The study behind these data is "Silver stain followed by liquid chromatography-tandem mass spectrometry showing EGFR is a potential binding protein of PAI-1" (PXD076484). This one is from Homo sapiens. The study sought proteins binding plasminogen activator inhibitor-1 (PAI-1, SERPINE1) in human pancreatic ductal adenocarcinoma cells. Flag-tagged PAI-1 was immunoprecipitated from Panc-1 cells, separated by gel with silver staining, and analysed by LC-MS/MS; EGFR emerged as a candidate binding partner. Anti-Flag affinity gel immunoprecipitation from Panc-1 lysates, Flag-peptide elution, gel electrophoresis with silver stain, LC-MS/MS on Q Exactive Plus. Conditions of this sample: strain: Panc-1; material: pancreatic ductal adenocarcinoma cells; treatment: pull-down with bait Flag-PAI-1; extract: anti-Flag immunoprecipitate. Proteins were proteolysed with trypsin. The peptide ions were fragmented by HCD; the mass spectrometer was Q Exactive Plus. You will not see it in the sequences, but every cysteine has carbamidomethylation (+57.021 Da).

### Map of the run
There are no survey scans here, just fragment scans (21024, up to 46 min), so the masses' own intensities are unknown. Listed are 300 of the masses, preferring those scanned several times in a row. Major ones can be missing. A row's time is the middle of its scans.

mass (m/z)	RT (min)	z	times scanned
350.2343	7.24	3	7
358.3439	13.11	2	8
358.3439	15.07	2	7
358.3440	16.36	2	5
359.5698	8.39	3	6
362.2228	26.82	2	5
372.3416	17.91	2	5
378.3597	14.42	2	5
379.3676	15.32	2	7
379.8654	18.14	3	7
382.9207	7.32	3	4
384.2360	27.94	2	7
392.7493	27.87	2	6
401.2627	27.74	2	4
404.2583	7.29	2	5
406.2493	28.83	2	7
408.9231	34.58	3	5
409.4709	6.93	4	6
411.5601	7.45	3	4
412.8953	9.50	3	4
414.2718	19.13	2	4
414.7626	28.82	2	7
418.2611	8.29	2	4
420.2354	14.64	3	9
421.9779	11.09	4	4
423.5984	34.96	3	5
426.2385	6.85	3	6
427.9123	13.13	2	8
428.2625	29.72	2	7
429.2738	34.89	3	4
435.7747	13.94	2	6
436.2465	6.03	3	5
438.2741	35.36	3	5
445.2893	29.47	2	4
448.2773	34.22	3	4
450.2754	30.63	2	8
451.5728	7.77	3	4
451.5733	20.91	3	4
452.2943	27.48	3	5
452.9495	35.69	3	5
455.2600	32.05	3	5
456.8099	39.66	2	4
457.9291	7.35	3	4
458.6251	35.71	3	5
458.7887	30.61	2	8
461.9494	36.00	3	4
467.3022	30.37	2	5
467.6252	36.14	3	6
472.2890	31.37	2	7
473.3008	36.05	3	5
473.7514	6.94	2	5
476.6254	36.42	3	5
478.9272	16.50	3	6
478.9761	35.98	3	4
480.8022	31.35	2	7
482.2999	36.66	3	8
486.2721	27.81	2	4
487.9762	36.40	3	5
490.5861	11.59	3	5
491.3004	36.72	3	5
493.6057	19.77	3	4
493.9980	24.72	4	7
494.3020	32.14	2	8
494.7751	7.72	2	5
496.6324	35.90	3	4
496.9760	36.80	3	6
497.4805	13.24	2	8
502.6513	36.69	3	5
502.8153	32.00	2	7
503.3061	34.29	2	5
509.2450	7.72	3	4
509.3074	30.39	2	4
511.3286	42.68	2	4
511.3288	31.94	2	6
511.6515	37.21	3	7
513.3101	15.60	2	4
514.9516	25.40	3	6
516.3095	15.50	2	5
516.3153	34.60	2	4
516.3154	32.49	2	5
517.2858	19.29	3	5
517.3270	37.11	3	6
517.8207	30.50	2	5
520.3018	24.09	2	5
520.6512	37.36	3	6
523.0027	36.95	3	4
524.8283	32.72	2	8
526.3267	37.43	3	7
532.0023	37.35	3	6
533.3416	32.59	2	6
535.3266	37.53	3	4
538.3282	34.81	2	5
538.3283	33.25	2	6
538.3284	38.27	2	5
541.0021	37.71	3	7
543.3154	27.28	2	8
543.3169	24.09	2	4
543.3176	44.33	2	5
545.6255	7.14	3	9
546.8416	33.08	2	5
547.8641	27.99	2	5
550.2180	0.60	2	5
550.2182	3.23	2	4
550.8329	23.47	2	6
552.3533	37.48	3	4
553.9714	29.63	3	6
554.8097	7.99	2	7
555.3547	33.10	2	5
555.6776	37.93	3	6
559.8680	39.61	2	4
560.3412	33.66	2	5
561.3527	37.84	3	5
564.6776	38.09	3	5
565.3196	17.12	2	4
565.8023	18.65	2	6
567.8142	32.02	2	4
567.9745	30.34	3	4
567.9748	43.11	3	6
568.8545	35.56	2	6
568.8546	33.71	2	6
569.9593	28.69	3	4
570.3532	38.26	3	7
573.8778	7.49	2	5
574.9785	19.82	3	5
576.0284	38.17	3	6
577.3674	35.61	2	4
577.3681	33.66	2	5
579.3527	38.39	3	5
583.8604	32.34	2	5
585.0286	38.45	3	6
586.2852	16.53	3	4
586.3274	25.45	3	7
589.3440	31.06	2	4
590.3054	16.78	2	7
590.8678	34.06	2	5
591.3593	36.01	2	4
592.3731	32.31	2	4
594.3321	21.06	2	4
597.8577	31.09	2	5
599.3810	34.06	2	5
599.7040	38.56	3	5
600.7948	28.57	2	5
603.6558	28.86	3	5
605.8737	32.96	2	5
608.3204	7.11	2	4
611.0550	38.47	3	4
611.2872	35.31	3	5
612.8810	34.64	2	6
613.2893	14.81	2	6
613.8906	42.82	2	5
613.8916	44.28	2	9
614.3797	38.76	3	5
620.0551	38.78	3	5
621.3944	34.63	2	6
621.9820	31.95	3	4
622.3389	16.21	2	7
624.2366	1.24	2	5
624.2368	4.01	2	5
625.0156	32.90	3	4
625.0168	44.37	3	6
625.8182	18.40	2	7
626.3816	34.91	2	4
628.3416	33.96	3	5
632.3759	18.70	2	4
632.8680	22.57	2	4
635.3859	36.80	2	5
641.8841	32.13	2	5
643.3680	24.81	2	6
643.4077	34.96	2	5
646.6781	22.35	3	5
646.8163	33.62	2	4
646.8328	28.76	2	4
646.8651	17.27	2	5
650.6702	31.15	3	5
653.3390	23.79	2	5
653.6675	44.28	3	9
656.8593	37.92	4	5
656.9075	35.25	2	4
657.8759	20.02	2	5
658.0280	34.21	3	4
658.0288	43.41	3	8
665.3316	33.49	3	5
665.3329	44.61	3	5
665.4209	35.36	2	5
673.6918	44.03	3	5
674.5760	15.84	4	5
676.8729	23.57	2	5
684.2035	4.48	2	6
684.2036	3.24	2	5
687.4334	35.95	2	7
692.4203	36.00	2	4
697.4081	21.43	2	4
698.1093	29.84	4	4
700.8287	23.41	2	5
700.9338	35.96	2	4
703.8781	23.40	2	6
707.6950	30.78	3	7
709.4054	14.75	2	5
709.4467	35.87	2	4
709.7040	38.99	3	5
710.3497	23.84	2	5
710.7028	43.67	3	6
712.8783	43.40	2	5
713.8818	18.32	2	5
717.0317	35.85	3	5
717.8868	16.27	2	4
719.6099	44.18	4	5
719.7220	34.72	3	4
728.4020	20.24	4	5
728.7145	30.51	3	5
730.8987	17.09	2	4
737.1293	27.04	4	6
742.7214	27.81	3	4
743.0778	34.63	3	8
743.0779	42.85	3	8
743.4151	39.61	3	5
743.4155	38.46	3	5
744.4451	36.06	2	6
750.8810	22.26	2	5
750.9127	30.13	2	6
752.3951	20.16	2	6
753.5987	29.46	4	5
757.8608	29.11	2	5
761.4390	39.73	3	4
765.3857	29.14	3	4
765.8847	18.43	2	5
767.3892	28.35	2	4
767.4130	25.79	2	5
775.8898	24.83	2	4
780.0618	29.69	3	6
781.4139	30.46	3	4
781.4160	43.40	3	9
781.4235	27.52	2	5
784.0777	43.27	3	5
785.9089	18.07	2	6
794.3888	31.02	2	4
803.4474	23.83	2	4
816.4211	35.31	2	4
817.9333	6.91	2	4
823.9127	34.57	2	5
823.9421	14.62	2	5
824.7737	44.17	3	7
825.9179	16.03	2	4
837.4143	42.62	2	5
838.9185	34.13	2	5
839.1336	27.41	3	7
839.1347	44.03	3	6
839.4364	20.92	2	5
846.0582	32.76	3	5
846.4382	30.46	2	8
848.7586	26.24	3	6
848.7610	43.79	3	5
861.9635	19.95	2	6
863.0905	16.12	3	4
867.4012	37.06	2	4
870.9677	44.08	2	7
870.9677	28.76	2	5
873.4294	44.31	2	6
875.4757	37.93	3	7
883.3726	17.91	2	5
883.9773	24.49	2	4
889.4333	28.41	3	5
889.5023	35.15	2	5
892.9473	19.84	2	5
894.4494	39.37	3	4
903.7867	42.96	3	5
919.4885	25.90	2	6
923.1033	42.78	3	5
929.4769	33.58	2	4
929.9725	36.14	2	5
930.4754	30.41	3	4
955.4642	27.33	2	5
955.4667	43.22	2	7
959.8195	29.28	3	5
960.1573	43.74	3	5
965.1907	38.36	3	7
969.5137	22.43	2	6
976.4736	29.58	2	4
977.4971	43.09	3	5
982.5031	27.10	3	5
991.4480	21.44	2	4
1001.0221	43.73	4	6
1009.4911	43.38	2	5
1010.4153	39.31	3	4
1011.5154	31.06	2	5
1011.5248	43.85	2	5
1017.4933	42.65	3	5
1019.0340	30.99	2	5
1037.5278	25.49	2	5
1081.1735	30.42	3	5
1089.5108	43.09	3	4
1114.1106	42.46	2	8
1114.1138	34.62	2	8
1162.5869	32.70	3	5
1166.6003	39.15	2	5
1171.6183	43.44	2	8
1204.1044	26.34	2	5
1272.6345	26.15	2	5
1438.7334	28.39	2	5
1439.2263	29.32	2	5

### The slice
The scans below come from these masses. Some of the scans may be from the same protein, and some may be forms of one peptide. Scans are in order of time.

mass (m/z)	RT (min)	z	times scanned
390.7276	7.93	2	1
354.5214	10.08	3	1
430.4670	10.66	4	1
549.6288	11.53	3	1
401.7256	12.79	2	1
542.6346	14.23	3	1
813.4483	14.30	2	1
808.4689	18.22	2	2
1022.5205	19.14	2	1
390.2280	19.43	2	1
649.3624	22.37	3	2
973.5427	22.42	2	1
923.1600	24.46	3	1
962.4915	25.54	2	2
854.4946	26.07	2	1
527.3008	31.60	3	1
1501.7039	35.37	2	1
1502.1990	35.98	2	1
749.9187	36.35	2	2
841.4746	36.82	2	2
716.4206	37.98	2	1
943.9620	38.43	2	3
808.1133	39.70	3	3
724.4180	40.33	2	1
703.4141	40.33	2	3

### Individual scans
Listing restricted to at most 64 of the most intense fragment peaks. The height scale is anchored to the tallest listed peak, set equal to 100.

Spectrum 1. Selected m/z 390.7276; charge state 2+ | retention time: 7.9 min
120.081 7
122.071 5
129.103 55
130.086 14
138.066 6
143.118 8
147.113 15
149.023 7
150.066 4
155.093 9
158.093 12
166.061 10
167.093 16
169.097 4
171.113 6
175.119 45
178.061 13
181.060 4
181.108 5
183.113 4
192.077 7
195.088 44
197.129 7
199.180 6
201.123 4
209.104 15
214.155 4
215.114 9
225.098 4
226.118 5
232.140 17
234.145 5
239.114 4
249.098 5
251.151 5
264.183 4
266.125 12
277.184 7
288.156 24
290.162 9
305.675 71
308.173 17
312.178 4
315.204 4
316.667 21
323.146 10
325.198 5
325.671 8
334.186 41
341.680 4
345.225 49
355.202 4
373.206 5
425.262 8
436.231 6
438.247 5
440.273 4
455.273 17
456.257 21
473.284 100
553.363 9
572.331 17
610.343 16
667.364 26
Ion assignments: y1 +R 175.119; y2 +G 232.140; y3 +L 345.225; y4 +Q 473.284; y5 +H 610.343; y5 2+ 305.675; y6 +G 667.364; y6 2+ 334.186; b2 +LG 171.113; b3 +H 308.173; b4 +Q 436.231; y1-NH3 158.093; y2-NH3 215.114; y4-H2O 455.273; y4-NH3 456.257; y6-NH3 2+ 325.671; b3-H2O 290.162; a2 143.118; int(GH-CO) 167.093; int(GH) 195.088; int(HQ) 266.125; int(GHQ) 323.146
Putative peptide: LGHQLGR
Est. probability: 99%

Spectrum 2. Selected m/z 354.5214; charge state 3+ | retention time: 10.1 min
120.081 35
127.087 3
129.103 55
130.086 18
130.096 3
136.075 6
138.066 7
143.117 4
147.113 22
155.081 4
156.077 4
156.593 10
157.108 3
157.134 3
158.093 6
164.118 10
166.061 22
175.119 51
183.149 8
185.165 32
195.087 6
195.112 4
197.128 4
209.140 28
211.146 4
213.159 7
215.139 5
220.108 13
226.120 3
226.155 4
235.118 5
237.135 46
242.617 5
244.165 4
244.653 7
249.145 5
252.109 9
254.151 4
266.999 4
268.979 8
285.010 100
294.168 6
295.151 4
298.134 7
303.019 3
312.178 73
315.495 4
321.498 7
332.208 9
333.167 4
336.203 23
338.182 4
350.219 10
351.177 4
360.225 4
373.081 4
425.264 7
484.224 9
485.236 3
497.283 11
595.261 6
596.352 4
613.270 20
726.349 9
Ion assignments: y1 +R 175.119; y2 +H 312.178; y2 2+ 156.593; y4 +GD 484.224; y4 2+ 242.617; y5 +E 613.270; y6 +I 726.349; y8 3+ +HV 321.498; b2 +VH 237.135; b3 +V 336.203; y1-H2O 157.108; y1-NH3 158.093; y2-H2O 294.168; y2-NH3 295.151; y5-H2O 595.261; y5-H2O 2+ 298.134; a2 209.140; int(HVI) 350.219
Putative peptide: VHVIEGDHR
Est. probability: 99%

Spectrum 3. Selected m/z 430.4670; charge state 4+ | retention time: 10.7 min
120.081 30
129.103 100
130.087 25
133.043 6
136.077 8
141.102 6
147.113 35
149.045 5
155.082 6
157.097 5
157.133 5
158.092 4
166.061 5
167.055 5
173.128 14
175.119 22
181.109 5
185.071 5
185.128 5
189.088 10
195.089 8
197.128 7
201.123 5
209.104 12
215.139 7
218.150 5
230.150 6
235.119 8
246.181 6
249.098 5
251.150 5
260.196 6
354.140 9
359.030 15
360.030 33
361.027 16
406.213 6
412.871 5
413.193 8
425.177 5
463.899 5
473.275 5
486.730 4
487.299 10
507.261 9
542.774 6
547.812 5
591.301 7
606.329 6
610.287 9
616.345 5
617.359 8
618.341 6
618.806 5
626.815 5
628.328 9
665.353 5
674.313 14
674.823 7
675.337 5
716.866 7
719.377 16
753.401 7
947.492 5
Ion assignments: y1 +K 147.113; y2 +V 246.181; y3 +C 406.213; y4 +T 507.261; y5 +V 606.329; y6 +F 753.401; y9 2+ +HGH 542.774; y10 2+ +P 591.301; y11 2+ +A 626.815; y12 3+ +H 463.899; b2 +IS 201.123; y1-H2O 129.103; y1-NH3 130.087; a2 173.128; int(SEH) 354.140; int(SEHA) 425.177; int(PHGHFV) 675.337; immonium F 120.081; immonium C(cam) 133.043
Putative peptide: ISEHAPHGHFVTCVK
Est. probability: 99%

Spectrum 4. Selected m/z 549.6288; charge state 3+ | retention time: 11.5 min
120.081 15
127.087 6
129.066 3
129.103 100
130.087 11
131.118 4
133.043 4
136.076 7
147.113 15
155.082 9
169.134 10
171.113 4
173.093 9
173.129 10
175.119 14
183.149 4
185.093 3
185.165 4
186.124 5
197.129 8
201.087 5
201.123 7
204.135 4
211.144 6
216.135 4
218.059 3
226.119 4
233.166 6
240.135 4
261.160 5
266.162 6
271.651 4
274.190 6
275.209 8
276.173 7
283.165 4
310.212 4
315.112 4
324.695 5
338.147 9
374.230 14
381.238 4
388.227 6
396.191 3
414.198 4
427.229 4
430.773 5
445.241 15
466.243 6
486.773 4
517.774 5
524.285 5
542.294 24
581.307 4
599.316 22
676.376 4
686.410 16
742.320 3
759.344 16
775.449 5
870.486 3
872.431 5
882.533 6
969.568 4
Ion assignments: y1 +K 147.113; y2 +G 204.135; y5 +PGS 445.241; y6 +P 542.294; y6 2+ 271.651; y7 +G 599.316; y8 +C 759.344; y9 +L 872.431; b2 +AE 201.087; b3 +H 338.147; b4 +K 466.243; b6 +PL 676.376; b7 +V 775.449; b7 2+ 388.227; y1-H2O 129.103; y1-NH3 130.087; y2-H2O 186.124; y5-H2O 427.229; y6-H2O 524.285; y7-H2O 581.307; y8-NH3 742.320; a2 173.093; int(PLV) 310.212; int(CGP) 315.112; int(PPGSG) 396.191; immonium C(cam) 133.043
Putative peptide: AEHKPLVLCGPPGSGK
Est. probability: 99%

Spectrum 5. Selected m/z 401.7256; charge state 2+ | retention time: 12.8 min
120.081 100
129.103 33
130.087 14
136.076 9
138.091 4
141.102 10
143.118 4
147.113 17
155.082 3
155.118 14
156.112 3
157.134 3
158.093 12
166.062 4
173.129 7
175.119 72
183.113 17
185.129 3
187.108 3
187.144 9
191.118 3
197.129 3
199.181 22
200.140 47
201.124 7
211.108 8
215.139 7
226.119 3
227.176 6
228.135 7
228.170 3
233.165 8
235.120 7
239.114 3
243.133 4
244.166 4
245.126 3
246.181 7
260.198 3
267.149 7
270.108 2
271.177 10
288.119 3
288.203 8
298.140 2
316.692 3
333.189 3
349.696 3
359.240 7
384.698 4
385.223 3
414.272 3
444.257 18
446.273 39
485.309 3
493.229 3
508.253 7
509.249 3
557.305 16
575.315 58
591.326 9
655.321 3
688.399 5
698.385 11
Ion assignments: y1 +R 175.119; y2 +L 288.203; y3 +A 359.240; y4 +S 446.273; y5 +E 575.315; y6 +L 688.399; b2 +NL 228.135; y1-NH3 158.093; y2-NH3 271.177; y5-H2O 557.305; b2-NH3 211.108; a2 200.140; int(ESA-H2O) 270.108; int(ESA) 288.119
Putative peptide: NLESALR
Est. probability: 95%

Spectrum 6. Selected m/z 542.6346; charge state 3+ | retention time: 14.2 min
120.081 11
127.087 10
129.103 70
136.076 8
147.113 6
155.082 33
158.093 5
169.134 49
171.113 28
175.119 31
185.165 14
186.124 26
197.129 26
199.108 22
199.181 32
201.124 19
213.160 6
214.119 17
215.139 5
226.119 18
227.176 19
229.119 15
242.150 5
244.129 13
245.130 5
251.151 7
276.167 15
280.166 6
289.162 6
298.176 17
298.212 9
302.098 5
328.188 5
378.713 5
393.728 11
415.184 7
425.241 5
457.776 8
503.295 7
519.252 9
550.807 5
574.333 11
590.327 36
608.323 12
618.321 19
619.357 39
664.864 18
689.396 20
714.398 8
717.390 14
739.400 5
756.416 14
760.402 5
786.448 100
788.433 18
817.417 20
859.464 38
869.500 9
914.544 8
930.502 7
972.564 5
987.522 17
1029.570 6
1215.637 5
Ion assignments: y1 +R 175.119; y4 +SQL 503.295; y5 +S 590.327; y6 +V 689.396; y7 +P 786.448; y7 2+ 393.728; y8 +K 914.544; y8 2+ 457.776; y9 +D 1029.570; y10 2+ +A 550.807; y11 +D 1215.637; y11 2+ 608.323; y12 2+ +I 664.864; y13 2+ +V 714.398; b2 +TP 199.108; b3 +V 298.176; y1-NH3 158.093; b3-H2O 280.166; b14-H2O 2+ 717.390; a2 171.113; int(DAD) 302.098; int(VID) 328.188; int(IDAD) 415.184; int(PVID) 425.241
Putative peptide: TPVIDADKPVSSQLR
Est. probability: 99%

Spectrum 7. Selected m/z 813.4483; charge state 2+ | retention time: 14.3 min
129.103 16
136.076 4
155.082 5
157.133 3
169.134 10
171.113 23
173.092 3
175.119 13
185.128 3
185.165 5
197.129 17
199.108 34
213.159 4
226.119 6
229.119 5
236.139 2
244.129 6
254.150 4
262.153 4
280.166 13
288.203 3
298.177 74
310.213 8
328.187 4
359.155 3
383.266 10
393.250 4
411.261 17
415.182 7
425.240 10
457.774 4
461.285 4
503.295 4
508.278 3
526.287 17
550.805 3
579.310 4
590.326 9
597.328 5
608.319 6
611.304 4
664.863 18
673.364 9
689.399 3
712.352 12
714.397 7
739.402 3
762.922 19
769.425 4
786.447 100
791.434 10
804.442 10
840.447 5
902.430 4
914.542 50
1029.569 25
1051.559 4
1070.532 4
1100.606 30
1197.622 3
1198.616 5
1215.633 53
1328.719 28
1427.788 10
Same neutral mass as scan 6, at another charge and at about the same time. The peaks in common include scan 6's y8, y8 2+, y9, y10 2+, y11, y11 2+, y12 2+ and y13 2+.
Ion assignments: y1 +R 175.119; y2 +L 288.203; y4 +SQ 503.295; y5 +S 590.326; y6 +V 689.399; y7 +P 786.447; y8 +K 914.542; y8 2+ 457.774; y9 +D 1029.569; y10 +A 1100.606; y10 2+ 550.805; y11 +D 1215.633; y11 2+ 608.319; y12 +I 1328.719; y12 2+ 664.863; y13 +V 1427.788; y13 2+ 714.397; y14 2+ +P 762.922; b2 +TP 199.108; b3 +V 298.177; b4 +I 411.261; b5 +D 526.287; b6 +A 597.328; b7 +D 712.352; b8 +K 840.447; y7-NH3 769.425; y11-H2O 1197.622; y11-NH3 1198.616; b3-H2O 280.166; b4-H2O 393.250; b5-H2O 508.278; b6-H2O 579.310; a2 171.113; a4 383.266; prec-H2O 2+ 804.442; int(PV-CO) 169.134; int(VI-CO) 185.165; int(PV) 197.129; int(VI) 213.159; int(ID) 229.119; int(DK) 244.129; int(PVI) 310.213; int(VID) 328.187; int(IDAD) 415.182; int(PVID) 425.240; int(PVIDAD) 611.304
Putative peptide: TPVIDADKPVSSQLR
Est. probability: 99%

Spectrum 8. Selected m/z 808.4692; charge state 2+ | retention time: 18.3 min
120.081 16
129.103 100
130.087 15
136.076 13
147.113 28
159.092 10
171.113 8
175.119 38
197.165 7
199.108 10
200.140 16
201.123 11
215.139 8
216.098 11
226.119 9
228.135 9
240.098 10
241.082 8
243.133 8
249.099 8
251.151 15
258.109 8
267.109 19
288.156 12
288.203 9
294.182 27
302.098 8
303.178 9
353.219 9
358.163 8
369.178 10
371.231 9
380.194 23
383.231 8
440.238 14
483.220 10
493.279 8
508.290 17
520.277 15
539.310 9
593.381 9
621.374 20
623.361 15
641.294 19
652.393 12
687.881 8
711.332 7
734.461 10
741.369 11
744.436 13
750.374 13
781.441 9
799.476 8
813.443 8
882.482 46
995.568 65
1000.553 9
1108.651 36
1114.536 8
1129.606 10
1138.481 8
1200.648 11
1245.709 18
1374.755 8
Ion assignments: y1 +R 175.119; y2 +Q 303.178; y3 +H 440.238; y4 +V 539.310; y5 +L 652.393; y6 +E 781.441; y7 +T 882.482; y8 +I 995.568; y9 +L 1108.651; y10 +H 1245.709; y10 2+ 623.361; y11 +E 1374.755; y11 2+ 687.881; b3 +KLE 371.231; b4 +H 508.290; b5 +L 621.374; b6 +I 734.461; b3-H2O 353.219; a5 593.381; int(LEH) 380.194; int(LEHL) 493.279
Putative peptide: KLEHLITELVHQR
Est. probability: 99%

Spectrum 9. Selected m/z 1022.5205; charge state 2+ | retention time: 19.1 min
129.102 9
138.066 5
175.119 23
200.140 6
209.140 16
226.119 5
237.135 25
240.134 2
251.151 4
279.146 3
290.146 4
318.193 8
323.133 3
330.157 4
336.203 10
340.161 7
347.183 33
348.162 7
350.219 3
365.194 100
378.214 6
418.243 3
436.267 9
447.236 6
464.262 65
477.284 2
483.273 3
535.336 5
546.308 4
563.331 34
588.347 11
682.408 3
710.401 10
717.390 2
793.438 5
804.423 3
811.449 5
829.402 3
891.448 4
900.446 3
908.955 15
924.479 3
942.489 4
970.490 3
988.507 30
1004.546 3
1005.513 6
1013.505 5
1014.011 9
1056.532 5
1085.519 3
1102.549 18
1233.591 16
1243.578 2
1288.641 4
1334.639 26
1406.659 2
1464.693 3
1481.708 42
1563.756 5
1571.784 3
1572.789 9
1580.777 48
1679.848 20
Ion assignments: y1 +R 175.119; y2 +D 290.146; y3 +K 418.243; y5 +GL 588.347; y6 +E 717.390; y7 +S 804.423; y8 +S 891.448; y9 +P 988.507; y10 +N 1102.549; y11 +M 1233.591; y12 +T 1334.639; y13 +F 1481.708; y14 +V 1580.777; y15 +V 1679.848; y16 2+ +H 908.955; b3 +NLH 365.194; b4 +V 464.262; b5 +V 563.331; b6 +F 710.401; b7 +T 811.449; b8 +M 942.489; b9 +N 1056.532; y9-H2O 970.490; y10-NH3 1085.519; y13-NH3 1464.693; y14-NH3 1563.756; y16-NH3 2+ 900.446; b3-H2O 347.183; b4-NH3 447.236; b5-NH3 546.308; b7-H2O 793.438; b8-H2O 924.479; a2 200.140; a4 436.267; a5 535.336; a6 682.408; prec-H2O 2+ 1013.505; prec-NH3 2+ 1014.011; int(HV-CO) 209.140; int(HV) 237.135; int(LH) 251.151; int(HVV) 336.203; int(LHV) 350.219; int(HVVF) 483.273
Putative peptide: NLHVVFTMNPSSEGLKDR
Est. probability: 99%

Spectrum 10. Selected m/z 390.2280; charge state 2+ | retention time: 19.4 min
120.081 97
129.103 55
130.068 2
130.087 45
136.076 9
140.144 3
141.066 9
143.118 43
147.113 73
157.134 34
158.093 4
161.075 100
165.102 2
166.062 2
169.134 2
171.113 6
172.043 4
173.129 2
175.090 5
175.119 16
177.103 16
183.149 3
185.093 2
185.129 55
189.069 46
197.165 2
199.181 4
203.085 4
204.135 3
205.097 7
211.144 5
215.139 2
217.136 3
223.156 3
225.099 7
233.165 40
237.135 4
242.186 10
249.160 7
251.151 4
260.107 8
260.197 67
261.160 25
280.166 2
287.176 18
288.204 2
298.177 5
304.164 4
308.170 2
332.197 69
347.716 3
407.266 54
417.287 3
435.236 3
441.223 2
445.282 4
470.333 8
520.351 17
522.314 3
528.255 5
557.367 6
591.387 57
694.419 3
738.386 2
Ion assignments: y1 +K 147.113; y2 +L 260.197; y3 +F 407.266; y4 +I 520.351; y5 +A 591.387; b2 +GM 189.069; b3 +A 260.107; y1-H2O 129.103; y1-NH3 130.087; y2-H2O 242.186; a2 161.075; int(AI-CO) 157.134; int(MA-CO) 175.090; int(AI) 185.129; int(MA) 203.085; int(IF-CO) 233.165; int(IF) 261.160; int(AIF) 332.197; int(AIFL) 445.282; immonium F 120.081
Putative peptide: GMAIFLK
Est. probability: 98%

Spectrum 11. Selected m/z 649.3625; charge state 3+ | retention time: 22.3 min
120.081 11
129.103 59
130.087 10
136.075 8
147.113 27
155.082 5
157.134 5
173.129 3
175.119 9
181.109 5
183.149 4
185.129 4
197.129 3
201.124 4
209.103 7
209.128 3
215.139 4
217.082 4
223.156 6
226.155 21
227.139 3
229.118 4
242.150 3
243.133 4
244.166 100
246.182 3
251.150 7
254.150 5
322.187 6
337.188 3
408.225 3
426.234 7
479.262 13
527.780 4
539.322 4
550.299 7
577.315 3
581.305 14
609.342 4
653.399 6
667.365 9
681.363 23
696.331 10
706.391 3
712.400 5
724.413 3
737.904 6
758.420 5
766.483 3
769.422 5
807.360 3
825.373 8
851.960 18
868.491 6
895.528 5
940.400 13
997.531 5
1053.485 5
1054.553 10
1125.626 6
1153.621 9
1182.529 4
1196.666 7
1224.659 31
Ion assignments: y1 +K 147.113; y2 +P 244.166; b2 +AL 185.129; b6 712.400; b7 +G 769.422; b8 +V 868.491; b9 +E 997.531; b10 +G 1054.553; b10 2+ 527.780; b11 +V 1153.621; b11 2+ 577.315; b12 +A 1224.659; b13 2+ +H 681.363; b14 2+ +I 737.904; b16 2+ +ID 851.960; y1-H2O 129.103; y1-NH3 130.087; y2-H2O 226.155; y2-NH3 227.139; b8-NH3 2+ 426.234; a2 157.134; a11 1125.626; a12 1196.666; int(AH-CO) 181.109; int(VE-CO) 201.124; int(AH) 209.103; int(LE-CO) 215.139; int(HI-CO) 223.156; int(VE) 229.118; int(LE) 243.133; int(HI) 251.150; int(HIID) 479.262
Putative peptide: ALERLEGVEGVAHIIDPK
Est. probability: 99%
Probable co-eluting peptide: KVPGVTAIELDEDTGTFR (3+), giving y1 175.119; y2 322.187; y5 581.305; b7 653.399; y6 696.331; b8 766.483; y7 825.373; b9 895.528; y8 940.400; y9 1053.485; y10 1182.529

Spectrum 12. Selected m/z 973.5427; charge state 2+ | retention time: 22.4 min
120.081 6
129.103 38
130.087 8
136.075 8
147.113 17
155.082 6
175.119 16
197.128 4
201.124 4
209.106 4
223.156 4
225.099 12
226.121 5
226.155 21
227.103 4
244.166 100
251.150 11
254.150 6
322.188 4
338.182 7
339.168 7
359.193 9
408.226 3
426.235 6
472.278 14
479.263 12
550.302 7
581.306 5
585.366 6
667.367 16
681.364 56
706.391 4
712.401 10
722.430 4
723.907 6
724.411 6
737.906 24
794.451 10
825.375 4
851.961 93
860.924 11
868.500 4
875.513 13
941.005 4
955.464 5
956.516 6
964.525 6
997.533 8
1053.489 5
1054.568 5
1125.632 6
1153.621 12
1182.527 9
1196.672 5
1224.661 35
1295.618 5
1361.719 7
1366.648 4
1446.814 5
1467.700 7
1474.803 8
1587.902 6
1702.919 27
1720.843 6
Same neutral mass as scan 11, in a different charge state and at about the same time. Shared peaks include that scan's b9, b11, b12, b13 2+, b14 2+, b16 2+, y1 and y2.
Ion assignments: y1 +K 147.113; y2 +P 244.166; y3 +D 359.193; y4 +I 472.278; y5 +I 585.366; b6 712.401; b9 +GVE 997.533; b11 +GV 1153.621; b12 +A 1224.661; b13 +H 1361.719; b13 2+ 681.364; b14 +I 1474.803; b14 2+ 737.906; b15 +I 1587.902; b15 2+ 794.451; b16 +D 1702.919; b16 2+ 851.961; y1-H2O 129.103; y1-NH3 130.087; y2-H2O 226.155; a11 1125.632; a12 1196.672; a14 1446.814; int(AH) 209.106; int(HI-CO) 223.156; int(HI) 251.150; int(HIID) 479.263
Putative peptide: ALERLEGVEGVAHIIDPK
Est. probability: 99%
Probable co-eluting peptide: KVPGVTAIELDEDTGTFR (2+), giving y1 175.119; y2 322.188; y5 581.306; y7 825.375; y9 1053.489; y10 1182.527; y11 1295.618; y12 1366.648; y13 1467.700; y16 1720.843

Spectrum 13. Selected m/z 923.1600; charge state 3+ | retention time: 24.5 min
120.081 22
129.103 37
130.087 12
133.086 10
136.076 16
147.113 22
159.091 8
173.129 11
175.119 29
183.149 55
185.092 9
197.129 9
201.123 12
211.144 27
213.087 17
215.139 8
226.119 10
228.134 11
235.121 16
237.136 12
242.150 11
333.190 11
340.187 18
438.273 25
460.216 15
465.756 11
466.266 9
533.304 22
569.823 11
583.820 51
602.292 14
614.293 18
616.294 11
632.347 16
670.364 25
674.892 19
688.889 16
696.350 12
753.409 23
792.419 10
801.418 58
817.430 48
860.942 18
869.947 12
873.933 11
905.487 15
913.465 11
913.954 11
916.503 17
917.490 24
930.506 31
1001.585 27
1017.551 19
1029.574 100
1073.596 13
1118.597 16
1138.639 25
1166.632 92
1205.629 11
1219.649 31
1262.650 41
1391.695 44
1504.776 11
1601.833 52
Ion assignments: y1 +R 175.119; y3 +AS 333.190; y5 +SL 533.304; y8 +VFH 916.503; y9 +T 1017.551; y10 +T 1118.597; y11 +S 1205.629; y12 +G 1262.650; y13 +E 1391.695; y13 2+ 696.350; y14 +I 1504.776; y15 +P 1601.833; y15 2+ 801.418; y16 2+ +H 869.947; b4 460.216; b8 930.506; b8 2+ 465.756; b9 +V 1029.574; b10 +H 1166.632; b10 2+ 583.820; b11 2+ +P 632.347; b12 2+ +I 688.889; b13 2+ +E 753.409; y15-H2O 2+ 792.419; y16-H2O 2+ 860.942; a9 1001.585; a10 1138.639; prec-NH3 3+ 917.490; int(TV-CO) 173.129; int(PL-CO) 183.149; int(TV) 201.123; int(PL) 211.144; int(HP) 235.121; int(VH) 237.136; int(PIE) 340.187; immonium F 120.081
Putative peptide: SSERPLFLVHPIEGSTTVFHSLASR
Est. probability: 99%

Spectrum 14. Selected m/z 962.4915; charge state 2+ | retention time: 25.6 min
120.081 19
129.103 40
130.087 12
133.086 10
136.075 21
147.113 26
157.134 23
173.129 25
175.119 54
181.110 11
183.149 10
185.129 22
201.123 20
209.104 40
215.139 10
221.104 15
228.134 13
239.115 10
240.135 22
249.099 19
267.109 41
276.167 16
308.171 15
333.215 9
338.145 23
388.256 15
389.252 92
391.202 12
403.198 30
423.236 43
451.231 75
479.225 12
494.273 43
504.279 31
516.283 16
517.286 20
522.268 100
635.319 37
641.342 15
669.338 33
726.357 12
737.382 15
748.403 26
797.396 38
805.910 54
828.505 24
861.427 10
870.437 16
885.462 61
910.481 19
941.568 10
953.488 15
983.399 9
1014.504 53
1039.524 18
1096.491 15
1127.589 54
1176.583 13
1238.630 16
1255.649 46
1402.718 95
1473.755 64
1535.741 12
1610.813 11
Ion assignments: y1 +R 175.119; y2 +T 276.167; y3 +L 389.252; y4 +D 504.279; y5 +M 635.319; y6 +I 748.403; y7 +H 885.462; y8 +E 1014.504; y9 +L 1127.589; y10 +Q 1255.649; y11 +F 1402.718; y12 +A 1473.755; y12 2+ 737.382; y13 +H 1610.813; y13 2+ 805.910; y14 2+ +E 870.437; b2 +AL 185.129; b4 +EH 451.231; b5 +A 522.268; b6 +F 669.338; b7 +Q 797.396; b8 +L 910.481; b9 +E 1039.524; b10 +H 1176.583; b13 +IMD 1535.741; y10-NH3 1238.630; y14-H2O 2+ 861.427; a2 157.134; a4 423.236; a5 494.273; a6 641.342; prec-H2O 2+ 953.488; int(HA-CO) 181.110; int(HA) 209.104; int(LT) 215.139; int(EH-CO) 239.115; int(EH-H2O) 249.099; int(EH) 267.109; int(EHA) 338.145; immonium F 120.081
Putative peptide: ALEHAFQLEHIMDLTR
Est. probability: 99%

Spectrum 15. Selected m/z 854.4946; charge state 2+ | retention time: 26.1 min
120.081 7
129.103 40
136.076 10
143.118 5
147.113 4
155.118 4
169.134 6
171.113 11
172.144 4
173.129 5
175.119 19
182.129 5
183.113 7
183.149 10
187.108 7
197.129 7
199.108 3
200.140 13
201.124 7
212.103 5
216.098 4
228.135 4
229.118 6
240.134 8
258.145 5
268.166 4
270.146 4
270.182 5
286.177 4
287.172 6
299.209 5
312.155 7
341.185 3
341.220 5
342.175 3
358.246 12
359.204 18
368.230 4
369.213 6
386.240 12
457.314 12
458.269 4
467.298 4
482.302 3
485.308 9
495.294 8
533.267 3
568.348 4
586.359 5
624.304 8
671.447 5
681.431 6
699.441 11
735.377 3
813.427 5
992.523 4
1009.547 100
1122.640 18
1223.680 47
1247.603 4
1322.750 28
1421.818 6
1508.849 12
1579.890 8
Ion assignments: y1 +R 175.119; y6 813.427; y8 +PV 1009.547; y9 +L 1122.640; y10 +T 1223.680; y11 +V 1322.750; y12 +V 1421.818; y13 +S 1508.849; y14 +A 1579.890; b2 +KA 200.140; b3 +S 287.172; b4 +V 386.240; b5 +V 485.308; b6 +T 586.359; b7 +L 699.441; y8-NH3 992.523; b2-H2O 182.129; b2-NH3 183.113; b3-NH3 270.146; b4-H2O 368.230; b4-NH3 369.213; b5-H2O 467.298; b6-H2O 568.348; b7-H2O 681.431; b7-H2O 2+ 341.220; a2 172.144; a4 358.246; a5 457.314; a7 671.447; int(PV-CO) 169.134; int(VT-CO) 173.129; int(SV) 187.108; int(PV) 197.129; int(VT) 201.124; int(LN) 228.135; int(ASV-H2O) 240.134; int(ASV) 258.145; int(SVV-H2O) 268.166; int(SVV) 286.177; immonium F 120.081; immonium Y 136.076
Putative peptide: KASVVTLPVYLNFTR
Est. probability: 99%

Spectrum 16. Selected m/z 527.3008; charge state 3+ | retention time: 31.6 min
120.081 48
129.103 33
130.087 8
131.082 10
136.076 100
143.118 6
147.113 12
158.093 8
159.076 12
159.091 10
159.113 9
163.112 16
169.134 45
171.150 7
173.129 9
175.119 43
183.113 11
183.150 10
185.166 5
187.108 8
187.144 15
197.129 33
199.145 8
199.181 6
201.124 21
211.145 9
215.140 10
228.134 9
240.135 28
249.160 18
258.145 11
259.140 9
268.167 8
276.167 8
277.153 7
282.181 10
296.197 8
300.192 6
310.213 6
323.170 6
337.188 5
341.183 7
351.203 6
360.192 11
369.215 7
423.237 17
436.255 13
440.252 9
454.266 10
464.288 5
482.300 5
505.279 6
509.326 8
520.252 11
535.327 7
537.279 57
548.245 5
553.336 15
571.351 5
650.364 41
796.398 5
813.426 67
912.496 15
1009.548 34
Compared with scan 15, this peptide measures about 128.09 Da lighter. Shared peaks include scan 15's y1, y6 and y8. Shifted by that mass: that scan's b3 to 159.076 (b2 here), b4 to 258.145 (b3 here), b7 to 571.351 (b6 here).
Ion assignments: y1 +R 175.119; y2 +T 276.167; y3 +F 423.237; y4 +N 537.279; y5 +L 650.364; y6 +Y 813.426; y7 +V 912.496; y8 +P 1009.548; y8 2+ 505.279; b2 +AS 159.076; b3 +V 258.145; b6 +VTL 571.351; y1-NH3 158.093; y2-NH3 259.140; y4-NH3 520.252; y6-NH3 796.398; b3-H2O 240.135; b5-H2O 440.252; b6-H2O 553.336; a2 131.082; int(SV-CO) 159.113; int(PV-CO) 169.134; int(VV-CO) 171.150; int(VT-CO) 173.129; int(VT-H2O) 183.113; int(LP-CO) 183.150; int(SV) 187.108; int(TL-CO) 187.144; int(PV) 197.129; int(VV) 199.145; int(VT) 201.124; int(LP) 211.145; int(TL) 215.140; int(LN) 228.134; int(YL-CO) 249.160; int(YL) 277.153; int(VVT-H2O) 282.181; int(VVT) 300.192; int(LPV) 310.213; int(PVY) 360.192; immonium F 120.081; immonium Y 136.076
Putative peptide: ASVVTLPVYLNFTR
Est. probability: 99%

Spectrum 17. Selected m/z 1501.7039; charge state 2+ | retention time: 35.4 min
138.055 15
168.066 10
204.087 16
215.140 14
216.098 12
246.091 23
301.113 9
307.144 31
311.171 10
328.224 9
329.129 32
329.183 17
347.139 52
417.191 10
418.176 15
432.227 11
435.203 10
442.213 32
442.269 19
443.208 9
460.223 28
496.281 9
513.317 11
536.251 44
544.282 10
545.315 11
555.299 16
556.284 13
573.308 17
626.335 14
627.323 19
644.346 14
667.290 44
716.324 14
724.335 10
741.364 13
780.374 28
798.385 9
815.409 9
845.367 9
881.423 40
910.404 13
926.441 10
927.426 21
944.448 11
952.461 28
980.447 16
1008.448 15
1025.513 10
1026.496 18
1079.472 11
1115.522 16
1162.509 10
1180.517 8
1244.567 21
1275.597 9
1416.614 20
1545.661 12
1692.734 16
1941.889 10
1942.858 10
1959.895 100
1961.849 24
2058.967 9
Ion assignments: y2 +CK 307.144; y3 +Q 435.203; y4 +T 536.251; y5 +M 667.290; y6 +L 780.374; y7 +T 881.423; y8 +A 952.461; y9 +Y 1115.522; y10 +E 1244.567; y12 +GD 1416.614; y13 +E 1545.661; y14 +F 1692.734; y17 +PGL 1959.895; y17 2+ 980.447; y18 +V 2058.967; b2 +MN 246.091; b3 +T 347.139; b4 +L 460.223; b5 +L 573.308; b6 +A 644.346; b8 +NG 815.409; b9 +E 944.448; y3-H2O 417.191; y3-NH3 418.176; y17-H2O 1941.889; y17-NH3 1942.858; b3-H2O 329.129; b4-H2O 442.213; b5-H2O 555.299; b5-NH3 556.284; b6-H2O 626.335; b6-NH3 627.323; b7-NH3 741.364; b8-NH3 798.385; b9-H2O 926.441; b9-NH3 927.426; b10-H2O 1025.513; b10-NH3 1026.496; a4 432.227; a5 545.315; int(TL) 215.140; int(NT) 216.098; int(NGE) 301.113; int(NTL-H2O) 311.171; int(TLL) 328.224; int(NTL) 329.183; int(NTLL) 442.269
Putative peptide: MNTLLANGEVPGLFEGDEYATLMTQCK
Est. probability: 98%

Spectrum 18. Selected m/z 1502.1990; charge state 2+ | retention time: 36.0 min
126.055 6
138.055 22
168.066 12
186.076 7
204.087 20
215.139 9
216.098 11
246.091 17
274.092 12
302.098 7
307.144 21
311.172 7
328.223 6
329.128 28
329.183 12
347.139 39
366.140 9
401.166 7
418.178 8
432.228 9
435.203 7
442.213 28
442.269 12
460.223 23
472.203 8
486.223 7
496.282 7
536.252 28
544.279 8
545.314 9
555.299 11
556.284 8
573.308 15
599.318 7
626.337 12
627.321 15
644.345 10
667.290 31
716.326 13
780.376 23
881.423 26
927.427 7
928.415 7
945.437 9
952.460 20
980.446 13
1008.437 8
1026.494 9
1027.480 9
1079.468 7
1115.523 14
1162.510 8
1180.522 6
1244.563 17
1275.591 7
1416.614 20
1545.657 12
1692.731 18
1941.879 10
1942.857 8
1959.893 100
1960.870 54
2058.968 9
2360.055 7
Against scan 17, the neutral mass is about 0.99 Da heavier. Shared peaks include scan 17's y9, y10, y12, y13, y14, y17, y17 2+ and y18. Shifted by that mass: scan 17's b9 to 945.437.
Ion assignments: y2 +CK 307.144; y3 +Q 435.203; y4 +T 536.252; y5 +M 667.290; y6 +L 780.376; y7 +T 881.423; y8 +A 952.460; y9 +Y 1115.523; y10 +E 1244.563; y12 +GD 1416.614; y13 +E 1545.657; y14 +F 1692.731; y17 +PGL 1959.893; y17 2+ 980.446; y18 +V 2058.968; y21 +N(+0.98)GE 2360.055; y21 2+ 1180.522; b2 +MN 246.091; b3 +T 347.139; b4 +L 460.223; b5 +L 573.308; b6 +A 644.345; b9 +N(+0.98)GE 945.437; y3-NH3 418.178; y17-H2O 1941.879; y17-NH3 1942.857; b3-H2O 329.128; b4-H2O 442.213; b5-H2O 555.299; b5-NH3 556.284; b6-H2O 626.337; b6-NH3 627.321; b9-H2O 927.427; b9-NH3 928.415; b10-H2O 1026.494; b10-NH3 1027.480; a4 432.228; a5 545.314; int(TL) 215.139; int(NT) 216.098; int(N(+0.98)GE) 302.098; int(NTL-H2O) 311.172; int(TLL) 328.223; int(NTL) 329.183; int(N(+0.98)GEV) 401.166; int(NTLL) 442.269; int(PGLFE) 544.279
Putative peptide: MNTLLAN(+0.98)GEVPGLFEGDEYATLMTQCK
Est. probability: 90%

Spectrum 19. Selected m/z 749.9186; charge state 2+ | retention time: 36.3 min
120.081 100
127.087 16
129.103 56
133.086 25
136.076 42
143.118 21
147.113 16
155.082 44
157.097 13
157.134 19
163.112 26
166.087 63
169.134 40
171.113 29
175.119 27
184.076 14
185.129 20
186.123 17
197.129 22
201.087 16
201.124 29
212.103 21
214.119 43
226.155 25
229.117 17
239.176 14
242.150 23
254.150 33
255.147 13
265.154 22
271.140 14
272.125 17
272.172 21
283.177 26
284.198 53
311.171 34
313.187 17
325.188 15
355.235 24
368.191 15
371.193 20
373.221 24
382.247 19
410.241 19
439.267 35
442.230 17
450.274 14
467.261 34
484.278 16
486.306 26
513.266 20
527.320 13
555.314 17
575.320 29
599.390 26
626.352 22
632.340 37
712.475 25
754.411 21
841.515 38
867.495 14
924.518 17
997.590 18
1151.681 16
Ion assignments: y1 +F 166.087; y2 +V 265.154; y6 575.320; y7 +G 632.340; b2 +GL 171.113; b3 +I 284.198; b4 +A 355.235; b5 +E 484.278; b6 +A 555.314; b7 +A 626.352; b8 +Q 754.411; b9 +L 867.495; b10 +G 924.518; a2 143.118; a6 527.320; int(VGG) 214.119; int(GPV) 254.150; int(AAQ) 271.140; int(AEA) 272.125; int(GPVG) 311.171; int(AQL) 313.187; int(PVGGV) 410.241; immonium F 120.081
Putative peptide: GLIAEAAQLGPVGGVF
Est. probability: 99%

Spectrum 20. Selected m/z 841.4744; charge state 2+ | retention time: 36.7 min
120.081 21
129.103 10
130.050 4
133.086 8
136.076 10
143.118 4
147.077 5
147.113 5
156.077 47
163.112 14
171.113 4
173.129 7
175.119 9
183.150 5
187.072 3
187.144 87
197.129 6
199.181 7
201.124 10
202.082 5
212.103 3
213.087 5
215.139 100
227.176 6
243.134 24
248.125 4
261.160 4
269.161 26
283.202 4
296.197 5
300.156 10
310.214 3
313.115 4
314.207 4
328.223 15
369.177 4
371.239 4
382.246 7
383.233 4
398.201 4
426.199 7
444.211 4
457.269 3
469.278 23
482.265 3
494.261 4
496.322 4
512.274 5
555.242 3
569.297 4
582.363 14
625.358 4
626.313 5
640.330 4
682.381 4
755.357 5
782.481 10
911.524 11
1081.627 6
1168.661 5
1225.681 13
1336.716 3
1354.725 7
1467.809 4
Ion assignments: y1 +H 156.077; y2 +I 269.161; y3 +I 382.246; y4 +S 469.278; y5 +I 582.363; y7 +SI 782.481; y8 +E 911.524; y10 +GL 1081.627; y11 +S 1168.661; y12 +G 1225.681; y13 +E 1354.725; y14 +L 1467.809; b2 +TL 215.139; b3 +L 328.223; b4 +E 457.269; y13-H2O 1336.716; b2-H2O 197.129; b3-H2O 310.214; b7-H2O 640.330; a2 187.144; int(GL-CO) 143.118; int(GL) 171.113; int(SI-CO) 173.129; int(EG) 187.072; int(LL-CO) 199.181; int(SI) 201.124; int(GSG) 202.082; int(LL) 227.176; int(LE) 243.134; int(SII-H2O) 296.197; int(LEG) 300.156; int(SII) 314.207
Putative peptide: TLLEGSGLESIISIIH
Est. probability: 99%

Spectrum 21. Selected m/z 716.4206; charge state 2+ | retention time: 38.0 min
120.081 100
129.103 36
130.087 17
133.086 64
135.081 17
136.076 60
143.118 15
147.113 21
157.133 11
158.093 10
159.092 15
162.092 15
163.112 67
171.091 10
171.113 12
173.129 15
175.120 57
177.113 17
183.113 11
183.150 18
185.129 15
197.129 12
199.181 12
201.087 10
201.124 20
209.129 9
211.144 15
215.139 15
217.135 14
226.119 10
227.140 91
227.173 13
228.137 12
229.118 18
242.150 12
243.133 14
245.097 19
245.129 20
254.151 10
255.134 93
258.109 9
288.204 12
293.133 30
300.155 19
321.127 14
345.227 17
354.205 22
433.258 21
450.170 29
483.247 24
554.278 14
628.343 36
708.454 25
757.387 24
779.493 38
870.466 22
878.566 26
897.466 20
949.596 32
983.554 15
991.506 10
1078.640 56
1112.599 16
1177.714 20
Ion assignments: y1 +R 175.120; y2 +I 288.204; y3 +G 345.227; y6 +HIL 708.454; y7 +A 779.493; y8 +V 878.566; y9 +A 949.596; y10 +E 1078.640; y11 +V 1177.714; b2 +(+26.02)-DL 255.134; b3 +V 354.205; b4 +E 483.247; b5 +A 554.278; y1-NH3 158.093; a2 227.140; int(AVA) 242.150; int(VEA) 300.155
Putative peptide: (+26.02)-DLVEAVAHILGIR
Est. probability: 80%

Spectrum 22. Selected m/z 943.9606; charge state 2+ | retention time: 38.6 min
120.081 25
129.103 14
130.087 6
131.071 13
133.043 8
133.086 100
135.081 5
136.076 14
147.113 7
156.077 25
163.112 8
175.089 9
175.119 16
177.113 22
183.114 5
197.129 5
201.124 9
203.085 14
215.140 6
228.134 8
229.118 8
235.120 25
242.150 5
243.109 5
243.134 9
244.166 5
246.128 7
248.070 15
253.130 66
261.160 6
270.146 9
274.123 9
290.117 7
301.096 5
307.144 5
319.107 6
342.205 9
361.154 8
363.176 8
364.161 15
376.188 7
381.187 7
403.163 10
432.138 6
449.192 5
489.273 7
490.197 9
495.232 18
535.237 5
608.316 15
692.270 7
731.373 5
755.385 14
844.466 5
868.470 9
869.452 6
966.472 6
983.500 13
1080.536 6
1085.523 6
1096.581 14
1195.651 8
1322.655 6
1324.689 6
Ion assignments: y1 +H 156.077; y2 +P 253.130; y3 +Q 381.187; y4 +N 495.232; y5 +L 608.316; y6 +F 755.385; y7 +L 868.470; y8 +D 983.500; y9 +L 1096.581; y10 +V 1195.651; y11 +E 1324.689; b2 +MA 203.085; b3 +S 290.117; b6 +CLE 692.270; y2-H2O 235.120; y3-H2O 363.176; y3-NH3 364.161; y8-NH3 966.472; b4-H2O 432.138; a2 175.089; int(ASC-H2O) 301.096; int(ASC) 319.107; int(LEV) 342.205; int(SCL) 361.154; int(DLF) 376.188; int(CLE) 403.163; int(LDLF) 489.273; int(SCLE) 490.197; immonium F 120.081; immonium C(cam) 133.043
Putative peptide: MASCLEVLDLFLNQPH
Est. probability: 99%

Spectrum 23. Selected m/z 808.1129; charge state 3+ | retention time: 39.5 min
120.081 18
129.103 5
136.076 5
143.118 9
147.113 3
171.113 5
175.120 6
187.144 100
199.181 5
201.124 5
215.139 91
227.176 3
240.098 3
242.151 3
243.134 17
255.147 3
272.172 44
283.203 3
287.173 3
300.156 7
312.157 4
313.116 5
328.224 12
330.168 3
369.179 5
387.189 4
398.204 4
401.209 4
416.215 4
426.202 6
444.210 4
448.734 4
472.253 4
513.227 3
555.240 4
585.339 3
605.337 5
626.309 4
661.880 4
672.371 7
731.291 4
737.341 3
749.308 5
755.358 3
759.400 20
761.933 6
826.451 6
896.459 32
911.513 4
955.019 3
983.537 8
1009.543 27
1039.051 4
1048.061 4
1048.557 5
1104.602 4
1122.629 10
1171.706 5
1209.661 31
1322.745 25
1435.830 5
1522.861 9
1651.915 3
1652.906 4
Against scan 20, this peptide measures about 740.38 Da heavier. The peaks in common include that scan's b2 and b3. Moved by the same mass: scan 20's y1 to 896.459 (y8 here), y2 to 1009.543 (y9 here), y3 to 1122.629 (y10 here), y4 to 1209.661 (y11 here), y5 to 1322.745 (y12 here).
Ion assignments: y1 +R 175.120; y2 +P 272.172; y4 +AE 472.253; y5 +L 585.339; y6 +S 672.371; y7 +S 759.400; y8 +H 896.459; y8 2+ 448.734; y9 +I 1009.543; y10 +I 1122.629; y11 +S 1209.661; y11 2+ 605.337; y12 +I 1322.745; y12 2+ 661.880; y13 +I 1435.830; y14 +S 1522.861; y14 2+ 761.933; y15 +E 1651.915; y15 2+ 826.451; y17 2+ +GL 911.513; y18 2+ +S 955.019; y19 2+ +G 983.537; y20 2+ +E 1048.061; y21 2+ +L 1104.602; b2 +TL 215.139; b3 +L 328.224; y2-NH3 255.147; y20-H2O 2+ 1039.051; a2 187.144; int(GL-CO) 143.118; int(GL) 171.113; int(LL-CO) 199.181; int(SI) 201.124; int(LL) 227.176; int(LE) 243.134; int(LEG) 300.156; int(LES-H2O) 312.157; int(LES) 330.168; int(LEGS) 387.189; y20 2+ isotope 1048.557; y15 isotope 1652.906
Putative peptide: TLLEGSGLESIISIIHSSLAEPR
Est. probability: 99%

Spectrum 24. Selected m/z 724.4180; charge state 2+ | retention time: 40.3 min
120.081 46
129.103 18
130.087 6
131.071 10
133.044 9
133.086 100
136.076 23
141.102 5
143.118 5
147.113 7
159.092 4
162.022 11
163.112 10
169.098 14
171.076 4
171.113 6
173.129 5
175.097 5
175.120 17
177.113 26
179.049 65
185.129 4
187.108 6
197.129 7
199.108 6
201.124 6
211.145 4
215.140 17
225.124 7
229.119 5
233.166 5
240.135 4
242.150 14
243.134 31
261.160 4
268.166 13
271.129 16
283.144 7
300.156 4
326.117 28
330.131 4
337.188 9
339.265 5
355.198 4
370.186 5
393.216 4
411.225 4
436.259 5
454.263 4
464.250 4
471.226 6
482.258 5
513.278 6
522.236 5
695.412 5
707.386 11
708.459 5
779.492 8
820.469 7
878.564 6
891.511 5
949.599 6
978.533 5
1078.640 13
Ion assignments: -
Putative peptide: unidentified

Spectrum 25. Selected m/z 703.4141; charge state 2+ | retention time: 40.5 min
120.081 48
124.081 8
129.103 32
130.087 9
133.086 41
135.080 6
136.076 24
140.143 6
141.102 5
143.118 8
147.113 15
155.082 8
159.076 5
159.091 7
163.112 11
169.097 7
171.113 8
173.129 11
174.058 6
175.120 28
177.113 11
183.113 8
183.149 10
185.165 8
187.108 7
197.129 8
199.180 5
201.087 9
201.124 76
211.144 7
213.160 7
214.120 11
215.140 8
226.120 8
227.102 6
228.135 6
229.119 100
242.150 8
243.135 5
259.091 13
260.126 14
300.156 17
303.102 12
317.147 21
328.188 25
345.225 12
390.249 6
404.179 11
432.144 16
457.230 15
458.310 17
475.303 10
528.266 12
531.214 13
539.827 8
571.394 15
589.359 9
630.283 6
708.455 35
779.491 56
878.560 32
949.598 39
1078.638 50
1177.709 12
Ion assignments: y1 +R 175.120; y3 +GI 345.225; y4 +L 458.310; y5 +I 571.394; y6 +H 708.455; y7 +A 779.491; y7 2+ 390.249; y8 +V 878.560; y9 +A 949.598; y9 2+ 475.303; y10 +E 1078.638; y10 2+ 539.827; y11 +V 1177.709; y11 2+ 589.359; b2 +DL 229.119; b3 +V 328.188; b4 +E 457.230; b5 +A 528.266; a2 201.124; int(AV-CO) 143.118; int(AV) 171.113; int(LV-CO) 185.165; int(EA) 201.087; int(LV) 213.160; int(AVA) 242.150; int(VEA) 300.156
Putative peptide: DLVEAVAHILGIR
Est. probability: 99%

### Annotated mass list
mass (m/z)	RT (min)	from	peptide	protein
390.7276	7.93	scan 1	LGHQLGR	DYNC1H1
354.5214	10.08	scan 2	VHVIEGDHR	FASN (or a close relative)
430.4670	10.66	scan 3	ISEHAPHGHFVTCVK	FAT1
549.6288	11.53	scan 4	AEHKPLVLCGPPGSGK	DYNC1H1
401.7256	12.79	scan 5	NLESALR	DYNC1H1
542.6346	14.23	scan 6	TPVIDADKPVSSQLR	DYNC1H1
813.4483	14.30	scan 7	TPVIDADKPVSSQLR	DYNC1H1
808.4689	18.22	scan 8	KLEHLITELVHQR	DYNC1H1
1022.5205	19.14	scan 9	NLHVVFTMNPSSEGLKDR	DYNC1H1
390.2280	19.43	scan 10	GMAIFLK	FASN
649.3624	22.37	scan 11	ALERLEGVEGVAHIIDPK	DYNC1H1
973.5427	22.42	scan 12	ALERLEGVEGVAHIIDPK	DYNC1H1
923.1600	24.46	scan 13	SSERPLFLVHPIEGSTTVFHSLASR	FASN
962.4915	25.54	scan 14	ALEHAFQLEHIMDLTR	DYNC1H1
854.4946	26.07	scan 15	KASVVTLPVYLNFTR	DYNC1H1
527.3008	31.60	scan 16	ASVVTLPVYLNFTR	DYNC1H1
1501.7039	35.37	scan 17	MNTLLANGEVPGLFEGDEYATLMTQCK	DYNC1H1
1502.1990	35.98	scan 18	MNTLLAN(+0.98)GEVPGLFEGDEYATLMTQCK	DYNC1H1
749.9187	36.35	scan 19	GLIAEAAQLGPVGGVF	FASN
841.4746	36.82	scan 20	TLLEGSGLESIISIIH	FASN
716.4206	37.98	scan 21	(+26.02)-DLVEAVAHILGIR (uncertain)	FASN, if the peptide is right
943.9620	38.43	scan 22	MASCLEVLDLFLNQPH	FASN
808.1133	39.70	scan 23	TLLEGSGLESIISIIHSSLAEPR	FASN
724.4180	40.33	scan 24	unlabelled	-
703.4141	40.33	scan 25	DLVEAVAHILGIR	FASN

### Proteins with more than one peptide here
- Scans 1, 4, 5, 6, 7, 8, 9, 11, 12, 14, 15, 16, 17 and 18: 11 peptides of Cytoplasmic dynein 1 heavy chain 1 (DYNC1H1, Q14204). These scans cover residues 122-136, 1807-1819, 1919-1925, 2240-2257, 2436-2451, 2586-2601, 3008-3034, 3061-3078, 3622-3628 and 4601-4615 of its 4646 residues.
- Scans 2, 10, 13, 19, 20, 22, 23 and 25: 8 peptides of Fatty acid synthase (FASN, P49327). These scans cover residues 1781-1787, 1954-1969, 2088-2103, 2126-2138, 2239-2263 and 2474-2505 of its 2511 residues. 1 of the peptides could also come from a close relative. Scan 21 may belong here too.